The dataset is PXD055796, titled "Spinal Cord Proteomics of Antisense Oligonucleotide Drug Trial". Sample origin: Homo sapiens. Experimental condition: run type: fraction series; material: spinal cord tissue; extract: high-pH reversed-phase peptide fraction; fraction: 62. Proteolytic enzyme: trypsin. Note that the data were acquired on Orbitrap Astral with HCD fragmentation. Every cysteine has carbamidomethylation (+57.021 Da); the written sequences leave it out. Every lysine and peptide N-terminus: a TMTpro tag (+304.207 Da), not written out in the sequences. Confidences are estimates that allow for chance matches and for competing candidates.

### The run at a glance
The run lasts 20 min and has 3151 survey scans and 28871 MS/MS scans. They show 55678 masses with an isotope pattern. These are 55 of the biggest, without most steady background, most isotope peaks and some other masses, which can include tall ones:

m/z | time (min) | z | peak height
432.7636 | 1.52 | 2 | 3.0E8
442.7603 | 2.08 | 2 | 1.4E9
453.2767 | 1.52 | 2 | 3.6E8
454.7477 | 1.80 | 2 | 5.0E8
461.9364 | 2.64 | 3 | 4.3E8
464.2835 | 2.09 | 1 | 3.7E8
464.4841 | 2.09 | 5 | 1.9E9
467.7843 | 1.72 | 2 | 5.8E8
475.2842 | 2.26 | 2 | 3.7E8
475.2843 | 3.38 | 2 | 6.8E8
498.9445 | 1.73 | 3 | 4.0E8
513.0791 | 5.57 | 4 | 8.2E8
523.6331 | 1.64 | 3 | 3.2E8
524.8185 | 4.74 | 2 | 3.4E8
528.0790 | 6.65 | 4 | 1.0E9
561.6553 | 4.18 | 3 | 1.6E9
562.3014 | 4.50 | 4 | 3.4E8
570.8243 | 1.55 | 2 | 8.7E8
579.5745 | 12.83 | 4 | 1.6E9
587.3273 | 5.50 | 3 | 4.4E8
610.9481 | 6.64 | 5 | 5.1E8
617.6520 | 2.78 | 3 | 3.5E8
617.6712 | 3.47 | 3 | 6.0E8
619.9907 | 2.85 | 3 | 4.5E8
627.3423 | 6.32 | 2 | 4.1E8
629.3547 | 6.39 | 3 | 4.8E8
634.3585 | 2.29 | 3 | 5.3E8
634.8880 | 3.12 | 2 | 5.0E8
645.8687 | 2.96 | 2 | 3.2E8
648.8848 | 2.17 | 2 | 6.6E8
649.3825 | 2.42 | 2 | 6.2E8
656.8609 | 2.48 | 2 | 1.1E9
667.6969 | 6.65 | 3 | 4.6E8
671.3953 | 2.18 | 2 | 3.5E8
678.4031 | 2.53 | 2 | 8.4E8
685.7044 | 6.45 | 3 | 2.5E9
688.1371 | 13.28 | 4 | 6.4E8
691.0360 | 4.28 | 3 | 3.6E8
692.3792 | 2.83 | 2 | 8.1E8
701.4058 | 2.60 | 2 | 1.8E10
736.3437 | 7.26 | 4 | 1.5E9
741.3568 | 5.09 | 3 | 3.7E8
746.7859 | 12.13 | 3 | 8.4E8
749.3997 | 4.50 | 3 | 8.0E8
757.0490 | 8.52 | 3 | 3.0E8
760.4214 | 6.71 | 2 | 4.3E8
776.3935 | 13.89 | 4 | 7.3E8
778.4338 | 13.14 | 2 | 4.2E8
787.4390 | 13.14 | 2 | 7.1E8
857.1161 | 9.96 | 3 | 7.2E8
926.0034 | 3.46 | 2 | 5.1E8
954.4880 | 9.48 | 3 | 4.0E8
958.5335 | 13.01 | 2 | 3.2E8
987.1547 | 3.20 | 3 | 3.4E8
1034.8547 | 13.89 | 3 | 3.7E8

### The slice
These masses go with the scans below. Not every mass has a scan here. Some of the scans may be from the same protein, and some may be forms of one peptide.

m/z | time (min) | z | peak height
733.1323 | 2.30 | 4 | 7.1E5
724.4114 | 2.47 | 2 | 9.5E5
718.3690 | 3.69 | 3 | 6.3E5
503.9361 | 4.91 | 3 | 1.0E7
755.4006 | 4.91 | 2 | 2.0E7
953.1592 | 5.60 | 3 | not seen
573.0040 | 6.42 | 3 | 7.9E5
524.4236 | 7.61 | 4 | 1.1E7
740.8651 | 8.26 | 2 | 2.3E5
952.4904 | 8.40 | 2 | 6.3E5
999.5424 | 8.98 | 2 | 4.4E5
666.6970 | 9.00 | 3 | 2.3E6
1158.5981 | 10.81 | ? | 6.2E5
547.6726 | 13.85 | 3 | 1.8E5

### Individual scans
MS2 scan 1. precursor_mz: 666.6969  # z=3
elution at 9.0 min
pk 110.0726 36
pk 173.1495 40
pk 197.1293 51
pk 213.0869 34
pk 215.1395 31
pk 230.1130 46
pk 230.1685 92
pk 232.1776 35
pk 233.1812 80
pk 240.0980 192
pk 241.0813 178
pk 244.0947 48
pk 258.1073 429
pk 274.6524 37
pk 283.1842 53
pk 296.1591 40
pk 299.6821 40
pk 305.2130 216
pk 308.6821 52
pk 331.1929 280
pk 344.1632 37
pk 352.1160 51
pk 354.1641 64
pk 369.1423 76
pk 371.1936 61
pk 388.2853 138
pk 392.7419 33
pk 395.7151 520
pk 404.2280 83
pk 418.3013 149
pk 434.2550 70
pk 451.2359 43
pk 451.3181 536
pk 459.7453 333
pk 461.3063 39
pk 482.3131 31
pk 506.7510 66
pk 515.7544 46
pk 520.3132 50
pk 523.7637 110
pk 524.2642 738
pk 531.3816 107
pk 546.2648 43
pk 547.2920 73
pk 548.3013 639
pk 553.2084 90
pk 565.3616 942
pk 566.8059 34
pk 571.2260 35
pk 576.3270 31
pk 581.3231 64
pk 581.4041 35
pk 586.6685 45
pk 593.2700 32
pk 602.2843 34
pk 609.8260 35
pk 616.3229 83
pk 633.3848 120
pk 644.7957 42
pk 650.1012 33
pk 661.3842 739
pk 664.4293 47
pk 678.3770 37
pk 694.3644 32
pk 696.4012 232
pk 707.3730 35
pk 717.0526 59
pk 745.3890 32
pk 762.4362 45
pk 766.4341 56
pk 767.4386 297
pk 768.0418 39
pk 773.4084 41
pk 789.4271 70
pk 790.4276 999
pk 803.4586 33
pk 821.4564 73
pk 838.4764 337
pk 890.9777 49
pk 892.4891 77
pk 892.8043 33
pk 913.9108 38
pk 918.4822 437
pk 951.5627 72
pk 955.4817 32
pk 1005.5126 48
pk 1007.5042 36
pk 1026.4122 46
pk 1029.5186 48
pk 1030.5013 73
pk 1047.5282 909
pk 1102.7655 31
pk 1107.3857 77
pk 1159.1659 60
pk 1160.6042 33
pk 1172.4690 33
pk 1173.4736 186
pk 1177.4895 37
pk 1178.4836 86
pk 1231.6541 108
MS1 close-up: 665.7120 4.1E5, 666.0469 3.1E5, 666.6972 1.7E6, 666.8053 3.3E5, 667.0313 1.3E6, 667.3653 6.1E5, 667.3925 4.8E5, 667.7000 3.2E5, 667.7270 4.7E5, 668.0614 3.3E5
Potential peptides:
  ENLEQEIAAMNK | firm, 99%
Labelled peaks: internal EQ-CO (230.1130); internal EQ-H2O (240.0980); internal EQ (258.1073); y2++ (283.1842); whole tag (305.2130); internal LEQ (371.1936); b1 (434.2550); y1 (451.3181); b2 (548.3013); y2 (565.3616); a3 (633.3848); b3 (661.3842); y3 (696.4012); y4 (767.4386); b4-NH3 (773.4084); b4 (790.4276); y5-NH3 (821.4564); y5 (838.4764); b5 (918.4822); y6 (951.5627); b6-H2O (1029.5186); b6-NH3 (1030.5013); b6 (1047.5282); b7 (1160.6042); b8 (1231.6541)

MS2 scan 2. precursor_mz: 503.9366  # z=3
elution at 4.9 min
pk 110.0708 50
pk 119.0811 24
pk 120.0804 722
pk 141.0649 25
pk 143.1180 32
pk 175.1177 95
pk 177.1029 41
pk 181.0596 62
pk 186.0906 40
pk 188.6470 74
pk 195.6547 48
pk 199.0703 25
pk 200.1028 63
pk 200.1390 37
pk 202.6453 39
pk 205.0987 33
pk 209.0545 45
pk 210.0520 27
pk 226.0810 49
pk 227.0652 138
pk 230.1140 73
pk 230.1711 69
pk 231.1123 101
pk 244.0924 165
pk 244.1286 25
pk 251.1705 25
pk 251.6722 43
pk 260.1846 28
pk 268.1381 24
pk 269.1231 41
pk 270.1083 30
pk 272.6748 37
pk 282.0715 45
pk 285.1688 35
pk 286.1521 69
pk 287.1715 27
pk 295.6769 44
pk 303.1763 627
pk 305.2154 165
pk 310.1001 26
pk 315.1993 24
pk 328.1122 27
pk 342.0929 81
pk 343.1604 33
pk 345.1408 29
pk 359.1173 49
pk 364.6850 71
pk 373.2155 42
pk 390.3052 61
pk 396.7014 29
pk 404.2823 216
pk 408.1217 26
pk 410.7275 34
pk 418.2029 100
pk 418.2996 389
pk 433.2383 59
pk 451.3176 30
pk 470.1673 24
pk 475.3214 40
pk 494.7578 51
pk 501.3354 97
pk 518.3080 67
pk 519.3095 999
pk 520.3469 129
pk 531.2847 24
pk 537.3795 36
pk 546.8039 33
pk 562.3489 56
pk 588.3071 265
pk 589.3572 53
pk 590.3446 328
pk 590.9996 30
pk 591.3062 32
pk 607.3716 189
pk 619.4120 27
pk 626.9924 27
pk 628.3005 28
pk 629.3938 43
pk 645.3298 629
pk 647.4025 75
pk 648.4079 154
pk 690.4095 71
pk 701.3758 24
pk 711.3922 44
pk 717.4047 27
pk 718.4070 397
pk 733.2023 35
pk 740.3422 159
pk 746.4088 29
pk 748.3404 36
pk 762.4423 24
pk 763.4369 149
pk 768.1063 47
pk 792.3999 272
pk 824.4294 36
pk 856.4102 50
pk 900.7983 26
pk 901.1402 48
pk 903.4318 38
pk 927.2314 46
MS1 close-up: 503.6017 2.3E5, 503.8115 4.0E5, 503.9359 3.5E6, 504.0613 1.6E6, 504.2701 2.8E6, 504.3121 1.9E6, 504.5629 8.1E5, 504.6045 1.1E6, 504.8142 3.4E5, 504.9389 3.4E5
Potential peptides:
  VDAQFGGIDQR | firm, 99%
Labelled peaks: imm. F (120.0804); y1 (175.1177); internal AQ (200.1028); internal DQ (244.0924); y2-NH3 (286.1521); y2 (303.1763); whole tag (305.2154); internal GGID (343.1604); y7++ (396.7014); b1 (404.2823); y3 (418.2029); b2 (519.3095); y4 (531.2847); a3 (562.3489); y5 (588.3071); b3 (590.3446); y6-NH3 (628.3005); y6 (645.3298); a4 (690.4095); b4-NH3 (701.3758); b4 (718.4070); y7 (792.3999); y8-NH3 (903.4318)

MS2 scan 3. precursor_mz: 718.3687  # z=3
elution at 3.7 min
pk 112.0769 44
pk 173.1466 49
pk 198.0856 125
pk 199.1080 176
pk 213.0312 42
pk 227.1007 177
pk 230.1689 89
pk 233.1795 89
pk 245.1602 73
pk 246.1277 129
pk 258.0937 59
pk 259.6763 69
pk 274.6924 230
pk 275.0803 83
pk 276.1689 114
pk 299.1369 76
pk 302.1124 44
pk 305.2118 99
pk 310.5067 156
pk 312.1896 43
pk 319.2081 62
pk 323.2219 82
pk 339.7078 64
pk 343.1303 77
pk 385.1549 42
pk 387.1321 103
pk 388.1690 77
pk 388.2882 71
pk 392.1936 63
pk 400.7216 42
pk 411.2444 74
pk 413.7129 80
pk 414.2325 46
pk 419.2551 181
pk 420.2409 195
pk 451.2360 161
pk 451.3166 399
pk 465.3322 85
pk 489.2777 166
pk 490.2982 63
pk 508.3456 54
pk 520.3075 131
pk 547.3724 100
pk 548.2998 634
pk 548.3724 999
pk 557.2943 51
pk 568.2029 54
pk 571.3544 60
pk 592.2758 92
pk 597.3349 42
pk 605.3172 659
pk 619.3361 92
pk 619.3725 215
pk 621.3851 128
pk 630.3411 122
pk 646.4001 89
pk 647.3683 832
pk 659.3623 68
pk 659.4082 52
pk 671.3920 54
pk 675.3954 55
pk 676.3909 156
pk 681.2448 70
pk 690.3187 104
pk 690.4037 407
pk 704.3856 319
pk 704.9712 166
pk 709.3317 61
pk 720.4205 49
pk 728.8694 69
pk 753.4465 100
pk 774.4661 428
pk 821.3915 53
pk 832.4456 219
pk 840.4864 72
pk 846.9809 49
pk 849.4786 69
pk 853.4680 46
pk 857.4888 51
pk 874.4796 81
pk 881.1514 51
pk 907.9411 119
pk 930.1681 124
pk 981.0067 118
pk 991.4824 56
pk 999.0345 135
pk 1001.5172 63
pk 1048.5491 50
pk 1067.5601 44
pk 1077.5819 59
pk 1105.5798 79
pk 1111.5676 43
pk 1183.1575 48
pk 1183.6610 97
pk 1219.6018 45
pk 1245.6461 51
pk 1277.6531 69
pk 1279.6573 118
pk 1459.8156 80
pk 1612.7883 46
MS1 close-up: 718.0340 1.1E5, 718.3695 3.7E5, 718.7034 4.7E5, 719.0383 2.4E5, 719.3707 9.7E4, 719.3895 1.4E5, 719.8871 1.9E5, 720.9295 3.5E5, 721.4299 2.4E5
Potential peptides:
  DGQVQCLNCPEPK | firm, 98%
Labelled peaks: y2++ (274.6924); whole tag (305.2118); internal CPE (387.1321); b1 (420.2409); y1 (451.3166); y2 (548.3724); b3 (605.3172); y3-H2O (659.4082); a4 (676.3909); b4 (704.3856); y4 (774.4661); b5 (832.4456); y6 (1048.5491); b7 (1105.5798); b8 (1219.6018)

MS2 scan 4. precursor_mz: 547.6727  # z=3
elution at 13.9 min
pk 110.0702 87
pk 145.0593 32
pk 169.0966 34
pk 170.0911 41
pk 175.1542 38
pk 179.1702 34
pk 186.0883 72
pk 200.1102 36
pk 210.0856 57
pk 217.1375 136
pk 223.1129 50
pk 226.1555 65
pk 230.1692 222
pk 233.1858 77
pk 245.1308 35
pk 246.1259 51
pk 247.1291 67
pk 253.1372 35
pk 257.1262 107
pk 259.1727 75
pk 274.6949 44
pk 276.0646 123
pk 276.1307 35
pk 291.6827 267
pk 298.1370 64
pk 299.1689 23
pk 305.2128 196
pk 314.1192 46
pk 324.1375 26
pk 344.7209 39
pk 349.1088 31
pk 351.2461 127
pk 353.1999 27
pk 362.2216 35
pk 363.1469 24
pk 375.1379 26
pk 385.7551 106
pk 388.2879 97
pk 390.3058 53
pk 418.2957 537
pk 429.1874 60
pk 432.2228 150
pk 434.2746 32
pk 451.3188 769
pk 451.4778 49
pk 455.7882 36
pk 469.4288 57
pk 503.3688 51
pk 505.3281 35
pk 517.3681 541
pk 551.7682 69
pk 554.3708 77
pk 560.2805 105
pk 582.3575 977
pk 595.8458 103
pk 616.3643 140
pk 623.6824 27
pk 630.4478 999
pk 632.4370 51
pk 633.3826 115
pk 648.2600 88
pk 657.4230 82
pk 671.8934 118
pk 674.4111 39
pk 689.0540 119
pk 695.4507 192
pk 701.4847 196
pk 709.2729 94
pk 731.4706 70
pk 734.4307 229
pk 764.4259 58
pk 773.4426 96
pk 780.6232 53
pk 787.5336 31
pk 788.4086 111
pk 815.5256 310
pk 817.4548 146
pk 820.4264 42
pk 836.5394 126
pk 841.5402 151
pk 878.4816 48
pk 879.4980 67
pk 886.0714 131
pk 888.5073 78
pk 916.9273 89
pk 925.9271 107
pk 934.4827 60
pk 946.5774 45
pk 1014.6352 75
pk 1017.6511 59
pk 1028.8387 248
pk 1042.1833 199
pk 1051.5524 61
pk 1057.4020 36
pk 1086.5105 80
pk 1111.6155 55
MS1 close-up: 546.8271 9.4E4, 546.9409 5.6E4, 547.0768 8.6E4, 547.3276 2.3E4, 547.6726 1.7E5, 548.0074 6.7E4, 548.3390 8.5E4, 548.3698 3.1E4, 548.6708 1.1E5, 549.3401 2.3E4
Potential peptides:
  LVLANMLMK | firm, 99%
Labelled peaks: internal AN (186.0883); internal ML-CO (217.1375); internal ML (245.1308); y2++ (291.6827); internal LAN (299.1689); whole tag (305.2128); a1 (390.3058); b1 (418.2957); y1 (451.3188); b2 (517.3681); y2 (582.3575); b3 (630.4478); y3 (695.4507); b4 (701.4847); a5 (787.5336); b5 (815.5256); b6 (946.5774)

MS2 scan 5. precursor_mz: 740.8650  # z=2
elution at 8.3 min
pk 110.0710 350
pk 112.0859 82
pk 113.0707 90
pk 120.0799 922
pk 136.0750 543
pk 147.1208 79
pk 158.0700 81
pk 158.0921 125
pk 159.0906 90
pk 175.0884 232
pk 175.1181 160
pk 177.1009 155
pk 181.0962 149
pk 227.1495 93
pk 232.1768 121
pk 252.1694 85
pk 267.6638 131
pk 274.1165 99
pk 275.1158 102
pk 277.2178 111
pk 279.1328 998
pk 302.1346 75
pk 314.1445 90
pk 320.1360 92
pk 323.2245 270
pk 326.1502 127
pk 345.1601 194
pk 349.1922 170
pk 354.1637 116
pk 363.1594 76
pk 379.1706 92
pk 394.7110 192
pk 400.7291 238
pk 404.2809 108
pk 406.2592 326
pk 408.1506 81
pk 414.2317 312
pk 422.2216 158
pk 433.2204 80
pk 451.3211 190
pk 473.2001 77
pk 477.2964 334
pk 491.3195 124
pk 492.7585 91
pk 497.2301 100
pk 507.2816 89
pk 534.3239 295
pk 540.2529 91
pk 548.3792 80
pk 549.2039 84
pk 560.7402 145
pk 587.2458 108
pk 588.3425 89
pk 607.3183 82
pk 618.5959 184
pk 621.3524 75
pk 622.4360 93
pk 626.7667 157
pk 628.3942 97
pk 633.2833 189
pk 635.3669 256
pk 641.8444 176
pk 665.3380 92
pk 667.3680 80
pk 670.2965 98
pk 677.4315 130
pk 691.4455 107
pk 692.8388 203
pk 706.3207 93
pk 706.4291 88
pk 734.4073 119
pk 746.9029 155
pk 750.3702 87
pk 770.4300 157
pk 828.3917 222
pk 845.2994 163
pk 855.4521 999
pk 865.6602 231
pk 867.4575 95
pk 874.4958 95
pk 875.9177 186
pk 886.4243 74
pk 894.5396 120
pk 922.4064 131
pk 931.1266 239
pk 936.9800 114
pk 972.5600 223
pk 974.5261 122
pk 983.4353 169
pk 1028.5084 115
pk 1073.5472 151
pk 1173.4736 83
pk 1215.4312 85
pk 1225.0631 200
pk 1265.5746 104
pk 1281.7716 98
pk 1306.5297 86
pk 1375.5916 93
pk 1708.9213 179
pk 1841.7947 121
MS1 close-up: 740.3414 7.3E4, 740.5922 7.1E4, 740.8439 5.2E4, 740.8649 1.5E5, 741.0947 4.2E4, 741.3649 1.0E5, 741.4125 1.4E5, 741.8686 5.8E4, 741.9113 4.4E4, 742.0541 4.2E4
Potential peptides:
  TATGYGFAEPY | firm, 98%
Labelled peaks: imm. F (120.0799); imm. Y (136.0750); y2 (279.1328); b1 (406.2592); b2 (477.2964); b4 (635.3669); b6 (855.4521); b8 (1073.5472)

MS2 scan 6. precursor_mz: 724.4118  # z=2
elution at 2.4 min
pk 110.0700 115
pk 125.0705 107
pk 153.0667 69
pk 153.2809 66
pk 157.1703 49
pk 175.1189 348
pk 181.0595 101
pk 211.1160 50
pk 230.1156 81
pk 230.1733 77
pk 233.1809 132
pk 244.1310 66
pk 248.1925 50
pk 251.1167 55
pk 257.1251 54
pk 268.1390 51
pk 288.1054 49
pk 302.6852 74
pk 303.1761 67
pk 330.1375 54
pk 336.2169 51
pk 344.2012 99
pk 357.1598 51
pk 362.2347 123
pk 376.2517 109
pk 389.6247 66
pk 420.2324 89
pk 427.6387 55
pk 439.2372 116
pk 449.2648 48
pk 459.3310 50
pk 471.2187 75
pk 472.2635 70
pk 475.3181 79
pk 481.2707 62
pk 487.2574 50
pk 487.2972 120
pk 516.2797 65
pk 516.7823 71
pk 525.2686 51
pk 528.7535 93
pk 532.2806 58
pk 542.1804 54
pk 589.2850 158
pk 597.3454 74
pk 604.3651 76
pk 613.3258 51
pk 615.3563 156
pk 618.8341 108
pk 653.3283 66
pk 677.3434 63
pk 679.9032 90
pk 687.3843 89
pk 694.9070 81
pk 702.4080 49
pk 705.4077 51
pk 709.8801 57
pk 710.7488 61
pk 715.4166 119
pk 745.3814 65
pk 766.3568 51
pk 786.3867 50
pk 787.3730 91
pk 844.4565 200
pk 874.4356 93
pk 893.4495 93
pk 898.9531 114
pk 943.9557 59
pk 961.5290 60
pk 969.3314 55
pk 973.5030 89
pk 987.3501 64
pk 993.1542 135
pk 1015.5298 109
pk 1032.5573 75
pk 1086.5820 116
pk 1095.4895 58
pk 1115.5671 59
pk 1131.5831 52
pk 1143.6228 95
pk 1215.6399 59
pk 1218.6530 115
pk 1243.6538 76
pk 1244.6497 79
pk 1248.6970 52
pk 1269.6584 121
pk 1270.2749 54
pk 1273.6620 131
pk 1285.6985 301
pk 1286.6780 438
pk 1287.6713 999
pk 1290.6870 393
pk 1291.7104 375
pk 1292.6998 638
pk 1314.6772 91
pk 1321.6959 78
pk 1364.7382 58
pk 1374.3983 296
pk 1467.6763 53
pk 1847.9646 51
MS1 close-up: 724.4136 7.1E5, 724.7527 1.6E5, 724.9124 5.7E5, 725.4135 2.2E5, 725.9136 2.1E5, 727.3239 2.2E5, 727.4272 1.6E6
Potential peptides:
  GELTQQALQR | fair, 80%
  GLETQQALQR | speculative, 10%
Labelled peaks (best match): y1 (175.1189); y2 (303.1761); b1 (362.2347); y4 (487.2972); b3 (604.3651); y5 (615.3563); b4 (705.4077); prec-H2O++ (715.4166); y7 (844.4565); b6 (961.5290); b7-NH3 (1015.5298); b7 (1032.5573); y9 (1086.5820)

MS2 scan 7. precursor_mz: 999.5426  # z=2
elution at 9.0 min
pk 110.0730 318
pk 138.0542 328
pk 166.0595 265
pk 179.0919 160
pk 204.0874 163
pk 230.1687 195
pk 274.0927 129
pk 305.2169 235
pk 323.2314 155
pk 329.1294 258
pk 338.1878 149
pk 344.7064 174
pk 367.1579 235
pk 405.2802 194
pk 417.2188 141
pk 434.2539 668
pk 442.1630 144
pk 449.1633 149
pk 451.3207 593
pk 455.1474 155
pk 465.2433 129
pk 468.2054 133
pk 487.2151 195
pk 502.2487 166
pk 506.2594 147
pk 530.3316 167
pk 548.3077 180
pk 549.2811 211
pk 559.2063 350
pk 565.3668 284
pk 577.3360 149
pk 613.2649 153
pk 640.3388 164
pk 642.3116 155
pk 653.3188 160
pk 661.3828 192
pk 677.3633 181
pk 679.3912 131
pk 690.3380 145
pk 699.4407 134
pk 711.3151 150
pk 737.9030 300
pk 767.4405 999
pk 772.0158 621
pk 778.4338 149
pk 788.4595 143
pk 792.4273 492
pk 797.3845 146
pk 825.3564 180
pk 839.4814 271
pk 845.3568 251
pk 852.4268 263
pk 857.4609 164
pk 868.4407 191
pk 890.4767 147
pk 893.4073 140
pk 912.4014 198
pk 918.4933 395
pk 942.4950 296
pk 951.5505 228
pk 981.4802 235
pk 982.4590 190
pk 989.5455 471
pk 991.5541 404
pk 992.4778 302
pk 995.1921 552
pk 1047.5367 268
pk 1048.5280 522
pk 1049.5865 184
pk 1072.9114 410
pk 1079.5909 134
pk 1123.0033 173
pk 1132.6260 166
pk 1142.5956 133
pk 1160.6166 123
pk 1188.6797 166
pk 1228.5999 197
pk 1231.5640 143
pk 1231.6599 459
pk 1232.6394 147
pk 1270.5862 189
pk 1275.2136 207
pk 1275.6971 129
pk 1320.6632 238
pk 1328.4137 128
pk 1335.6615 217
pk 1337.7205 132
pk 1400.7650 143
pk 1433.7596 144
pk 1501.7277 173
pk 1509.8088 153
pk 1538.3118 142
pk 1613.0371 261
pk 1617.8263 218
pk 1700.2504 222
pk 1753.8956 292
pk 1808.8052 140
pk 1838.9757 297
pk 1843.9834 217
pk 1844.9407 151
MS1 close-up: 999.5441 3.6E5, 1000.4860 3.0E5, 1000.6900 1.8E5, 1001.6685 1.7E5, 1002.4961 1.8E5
The same neutral mass as scan 1, at another charge and at about the same time. The peaks in common include scan 1's b5, b6, b7, b8, y1, y2, y4 and y6.
Potential peptides:
  ENLEQEIAAMNK | firm, 99%
Labelled peaks: whole tag (305.2169); b1 (434.2539); y1 (451.3207); b2 (548.3077); y2 (565.3668); b3 (661.3828); y3-NH3 (679.3912); y4 (767.4405); b5 (918.4933); y6 (951.5505); b6 (1047.5367); a7 (1132.6260); b7-H2O (1142.5956); b7 (1160.6166); b8 (1231.6599); y9-NH3 (1320.6632); y9 (1337.7205); y10-NH3 (1433.7596)

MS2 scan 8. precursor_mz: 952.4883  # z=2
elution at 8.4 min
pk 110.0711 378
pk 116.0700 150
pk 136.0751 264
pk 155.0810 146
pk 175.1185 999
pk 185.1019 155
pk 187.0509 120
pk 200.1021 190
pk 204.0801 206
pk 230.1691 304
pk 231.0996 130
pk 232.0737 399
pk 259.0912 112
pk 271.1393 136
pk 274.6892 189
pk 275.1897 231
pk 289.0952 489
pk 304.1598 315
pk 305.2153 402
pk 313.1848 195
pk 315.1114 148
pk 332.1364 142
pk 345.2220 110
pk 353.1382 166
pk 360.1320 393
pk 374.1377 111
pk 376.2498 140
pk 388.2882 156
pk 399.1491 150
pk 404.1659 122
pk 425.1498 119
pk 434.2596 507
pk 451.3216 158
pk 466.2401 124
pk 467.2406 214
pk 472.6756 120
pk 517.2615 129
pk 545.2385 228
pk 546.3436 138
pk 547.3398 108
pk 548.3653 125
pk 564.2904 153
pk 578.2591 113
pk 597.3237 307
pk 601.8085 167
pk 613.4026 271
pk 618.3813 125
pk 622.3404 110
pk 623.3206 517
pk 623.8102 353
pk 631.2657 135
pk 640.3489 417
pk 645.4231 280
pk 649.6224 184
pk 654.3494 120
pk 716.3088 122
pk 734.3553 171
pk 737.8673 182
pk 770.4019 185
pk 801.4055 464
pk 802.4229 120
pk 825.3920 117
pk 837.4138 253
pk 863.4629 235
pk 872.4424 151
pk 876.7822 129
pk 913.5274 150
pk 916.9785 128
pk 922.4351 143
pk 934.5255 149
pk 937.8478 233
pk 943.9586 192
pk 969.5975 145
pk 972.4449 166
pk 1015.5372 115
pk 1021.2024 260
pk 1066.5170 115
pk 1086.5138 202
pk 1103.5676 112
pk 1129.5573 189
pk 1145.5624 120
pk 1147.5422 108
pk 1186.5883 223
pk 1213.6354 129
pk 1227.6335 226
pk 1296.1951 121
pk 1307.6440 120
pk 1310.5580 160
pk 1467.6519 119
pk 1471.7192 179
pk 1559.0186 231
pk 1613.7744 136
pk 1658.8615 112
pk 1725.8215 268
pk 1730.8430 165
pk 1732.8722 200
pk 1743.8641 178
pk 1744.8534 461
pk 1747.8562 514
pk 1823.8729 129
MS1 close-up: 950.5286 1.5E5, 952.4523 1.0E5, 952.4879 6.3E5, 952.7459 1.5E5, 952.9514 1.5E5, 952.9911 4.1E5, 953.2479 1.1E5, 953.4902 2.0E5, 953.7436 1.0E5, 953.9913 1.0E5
Potential peptides:
  EYGFISQTLQEER | firm, 98%
Labelled peaks: imm. Y (136.0751); y1 (175.1185); y2 (304.1598); whole tag (305.2153); b1 (434.2596); b2 (597.3237); b3 (654.3494); b4 (801.4055); prec-NH3++ (943.9586); y9 (1103.5676); y11 (1307.6440)

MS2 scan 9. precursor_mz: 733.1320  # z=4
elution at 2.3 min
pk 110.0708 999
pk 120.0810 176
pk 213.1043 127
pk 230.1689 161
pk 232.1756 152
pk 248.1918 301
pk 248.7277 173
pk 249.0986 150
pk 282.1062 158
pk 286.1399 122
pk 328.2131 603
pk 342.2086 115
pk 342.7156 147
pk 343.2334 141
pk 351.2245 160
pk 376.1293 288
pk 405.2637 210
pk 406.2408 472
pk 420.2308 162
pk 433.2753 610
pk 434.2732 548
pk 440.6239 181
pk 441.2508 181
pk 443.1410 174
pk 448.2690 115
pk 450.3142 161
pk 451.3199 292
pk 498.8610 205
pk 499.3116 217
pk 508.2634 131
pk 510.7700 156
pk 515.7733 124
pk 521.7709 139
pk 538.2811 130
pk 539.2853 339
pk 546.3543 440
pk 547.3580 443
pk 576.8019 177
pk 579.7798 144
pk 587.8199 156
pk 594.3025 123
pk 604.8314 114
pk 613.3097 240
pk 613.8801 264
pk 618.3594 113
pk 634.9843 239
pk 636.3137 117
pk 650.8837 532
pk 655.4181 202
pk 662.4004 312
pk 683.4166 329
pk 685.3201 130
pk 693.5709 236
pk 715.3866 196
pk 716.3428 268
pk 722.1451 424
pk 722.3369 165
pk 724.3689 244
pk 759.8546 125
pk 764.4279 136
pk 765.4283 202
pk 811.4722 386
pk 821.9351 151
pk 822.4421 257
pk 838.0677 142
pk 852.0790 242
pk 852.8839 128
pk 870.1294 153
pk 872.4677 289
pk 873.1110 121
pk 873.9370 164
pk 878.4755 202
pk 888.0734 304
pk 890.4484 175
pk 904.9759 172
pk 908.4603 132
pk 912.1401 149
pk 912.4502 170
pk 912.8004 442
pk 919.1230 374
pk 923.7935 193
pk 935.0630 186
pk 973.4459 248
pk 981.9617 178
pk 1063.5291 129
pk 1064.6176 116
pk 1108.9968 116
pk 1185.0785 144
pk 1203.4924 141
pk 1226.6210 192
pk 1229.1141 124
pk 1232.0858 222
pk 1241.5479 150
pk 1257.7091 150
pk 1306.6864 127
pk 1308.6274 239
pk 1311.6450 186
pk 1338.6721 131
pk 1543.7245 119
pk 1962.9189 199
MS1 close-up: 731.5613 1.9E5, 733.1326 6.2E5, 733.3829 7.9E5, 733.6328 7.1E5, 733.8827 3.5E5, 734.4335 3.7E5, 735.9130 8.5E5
Potential peptides:
  QLHQSCQTDDGEDDLKK | firm, 99%
Labelled peaks: imm. H (110.0708); b3++ (342.2086); internal QSC (376.1293); b4++ (406.2408); b1 (433.2753); b5-NH3++ (441.2508); y1 (451.3199); y3++ (498.8610); b2 (546.3543); y4-H2O++ (547.3580); y5++ (613.8801); a3 (655.4181); b3 (683.4166); y8++ (764.4279); b4 (811.4722); y9++ (821.9351); y9++ 13C (822.4421); y10++ (872.4677)

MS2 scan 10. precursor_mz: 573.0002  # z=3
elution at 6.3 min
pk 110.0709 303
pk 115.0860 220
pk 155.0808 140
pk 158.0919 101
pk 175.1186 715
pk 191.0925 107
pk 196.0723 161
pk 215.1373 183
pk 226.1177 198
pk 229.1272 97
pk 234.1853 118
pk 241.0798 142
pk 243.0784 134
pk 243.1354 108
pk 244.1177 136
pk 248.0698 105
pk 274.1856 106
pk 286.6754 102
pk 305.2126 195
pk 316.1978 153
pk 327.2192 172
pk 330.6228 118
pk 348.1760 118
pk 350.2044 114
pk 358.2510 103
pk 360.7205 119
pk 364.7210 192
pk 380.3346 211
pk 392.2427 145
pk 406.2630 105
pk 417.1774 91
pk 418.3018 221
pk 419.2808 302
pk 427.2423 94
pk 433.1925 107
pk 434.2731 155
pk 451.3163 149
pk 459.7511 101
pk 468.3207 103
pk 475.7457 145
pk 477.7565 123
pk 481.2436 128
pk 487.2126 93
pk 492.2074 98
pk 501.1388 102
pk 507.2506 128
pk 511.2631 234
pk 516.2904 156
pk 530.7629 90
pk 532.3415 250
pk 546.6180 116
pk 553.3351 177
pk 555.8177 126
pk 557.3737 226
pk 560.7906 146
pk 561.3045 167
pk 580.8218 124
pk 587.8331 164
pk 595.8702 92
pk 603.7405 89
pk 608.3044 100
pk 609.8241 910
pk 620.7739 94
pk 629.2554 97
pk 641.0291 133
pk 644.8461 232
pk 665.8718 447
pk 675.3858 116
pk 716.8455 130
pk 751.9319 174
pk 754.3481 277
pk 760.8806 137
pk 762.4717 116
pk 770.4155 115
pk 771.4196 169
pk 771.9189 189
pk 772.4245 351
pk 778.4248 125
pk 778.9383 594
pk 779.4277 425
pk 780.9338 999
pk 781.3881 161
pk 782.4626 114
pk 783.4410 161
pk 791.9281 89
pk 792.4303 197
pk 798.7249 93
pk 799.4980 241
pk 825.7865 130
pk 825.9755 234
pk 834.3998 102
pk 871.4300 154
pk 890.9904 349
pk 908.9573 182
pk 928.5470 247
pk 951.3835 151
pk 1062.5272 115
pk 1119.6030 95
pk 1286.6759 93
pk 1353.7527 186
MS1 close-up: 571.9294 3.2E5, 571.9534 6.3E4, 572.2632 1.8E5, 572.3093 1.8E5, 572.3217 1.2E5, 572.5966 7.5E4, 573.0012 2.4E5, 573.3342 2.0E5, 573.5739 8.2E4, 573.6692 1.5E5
Potential peptides:
  RQEAELEGLLVR | firm, 99%
Labelled peaks: y1-NH3 (158.0919); y1 (175.1186); y2 (274.1856); b2-NH3++ (286.6754); whole tag (305.2126); b5++ (459.7511); b6++ (516.2904); y10-H2O++ (555.8177); y5 (557.3737); b7++ (580.8218); b9++ (665.8718); b4-NH3 (772.4245); y7-NH3 (782.4626); y7 (799.4980); y8 (928.5470)

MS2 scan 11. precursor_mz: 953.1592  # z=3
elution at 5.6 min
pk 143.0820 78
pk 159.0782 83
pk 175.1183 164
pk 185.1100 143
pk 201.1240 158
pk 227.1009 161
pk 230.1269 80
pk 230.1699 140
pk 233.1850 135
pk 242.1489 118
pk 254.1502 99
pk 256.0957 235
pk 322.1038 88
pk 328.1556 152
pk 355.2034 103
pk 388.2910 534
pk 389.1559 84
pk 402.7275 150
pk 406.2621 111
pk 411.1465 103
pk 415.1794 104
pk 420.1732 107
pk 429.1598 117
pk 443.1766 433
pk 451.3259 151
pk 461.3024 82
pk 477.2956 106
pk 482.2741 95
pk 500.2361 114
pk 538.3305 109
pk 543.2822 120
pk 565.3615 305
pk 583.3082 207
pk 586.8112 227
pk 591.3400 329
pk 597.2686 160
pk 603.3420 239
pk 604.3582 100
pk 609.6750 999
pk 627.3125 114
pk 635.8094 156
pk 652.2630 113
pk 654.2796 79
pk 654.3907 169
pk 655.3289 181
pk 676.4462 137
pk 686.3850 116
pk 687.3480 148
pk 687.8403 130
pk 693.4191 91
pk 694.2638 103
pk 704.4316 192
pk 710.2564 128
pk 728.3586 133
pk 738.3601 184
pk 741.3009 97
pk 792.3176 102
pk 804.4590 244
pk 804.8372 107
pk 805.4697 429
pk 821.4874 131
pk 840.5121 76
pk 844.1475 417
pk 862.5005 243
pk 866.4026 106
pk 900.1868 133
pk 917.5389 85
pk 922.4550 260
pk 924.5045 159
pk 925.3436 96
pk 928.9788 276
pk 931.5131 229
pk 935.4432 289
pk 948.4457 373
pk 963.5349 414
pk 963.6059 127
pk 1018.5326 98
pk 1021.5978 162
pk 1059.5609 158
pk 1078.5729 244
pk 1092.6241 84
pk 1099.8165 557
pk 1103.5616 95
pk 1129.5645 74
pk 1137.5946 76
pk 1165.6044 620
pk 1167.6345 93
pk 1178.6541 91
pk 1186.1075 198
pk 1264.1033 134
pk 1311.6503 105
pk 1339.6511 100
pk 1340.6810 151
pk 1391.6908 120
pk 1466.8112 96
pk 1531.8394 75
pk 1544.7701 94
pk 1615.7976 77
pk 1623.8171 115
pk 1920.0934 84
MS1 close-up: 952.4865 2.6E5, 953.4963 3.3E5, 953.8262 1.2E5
Potential peptides:
  TANLTGTDSPETDASASLQQNK | firm, 99%
Labelled peaks: y4-NH3++ (402.7275); b1 (406.2621); internal SPET (415.1794); internal DSPE (429.1598); internal PETD (443.1766); y1 (451.3259); b2 (477.2956); y2 (565.3615); b3 (591.3400); y3 (693.4191); b4 (704.4316); y4-NH3 (804.4590); b5 (805.4697); y4 (821.4874); b6 (862.5005); y5-NH3 (917.5389); b7 (963.5349); y6 (1021.5978); b8 (1078.5729); y7 (1092.6241); b9 (1165.6044); b11 (1391.6908)

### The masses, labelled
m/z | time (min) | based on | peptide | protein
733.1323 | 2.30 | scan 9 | QLHQSCQTDDGEDDLKK | COPS2
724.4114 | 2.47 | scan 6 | GELTQQALQR (uncertain) | PARD3B, if the peptide is right
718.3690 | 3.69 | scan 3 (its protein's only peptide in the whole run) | DGQVQCLNCPEPK | RNF14 (rests on one peptide)
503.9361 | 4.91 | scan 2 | VDAQFGGIDQR | YARS1
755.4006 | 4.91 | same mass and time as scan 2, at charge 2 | VDAQFGGIDQR | YARS1
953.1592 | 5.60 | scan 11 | TANLTGTDSPETDASASLQQNK | PARD3B
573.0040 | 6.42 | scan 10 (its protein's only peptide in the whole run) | RQEAELEGLLVR | CCDC88B (rests on one peptide)
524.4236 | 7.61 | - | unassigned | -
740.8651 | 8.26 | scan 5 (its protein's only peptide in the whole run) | TATGYGFAEPY | PIK3R1 (rests on one peptide)
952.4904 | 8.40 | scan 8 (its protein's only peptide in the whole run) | EYGFISQTLQEER | TMCC3 (rests on one peptide)
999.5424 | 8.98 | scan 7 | ENLEQEIAAMNK | MFN2
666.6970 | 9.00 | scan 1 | ENLEQEIAAMNK | MFN2
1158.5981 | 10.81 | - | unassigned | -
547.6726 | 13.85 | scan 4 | LVLANMLMK | COPS2

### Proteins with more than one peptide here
- Scans 4 and 9: 2 peptides of COP9 signalosome complex subunit 2 (COPS2, P61201). These scans cover residues 174-190 and 280-288 of its 443 residues.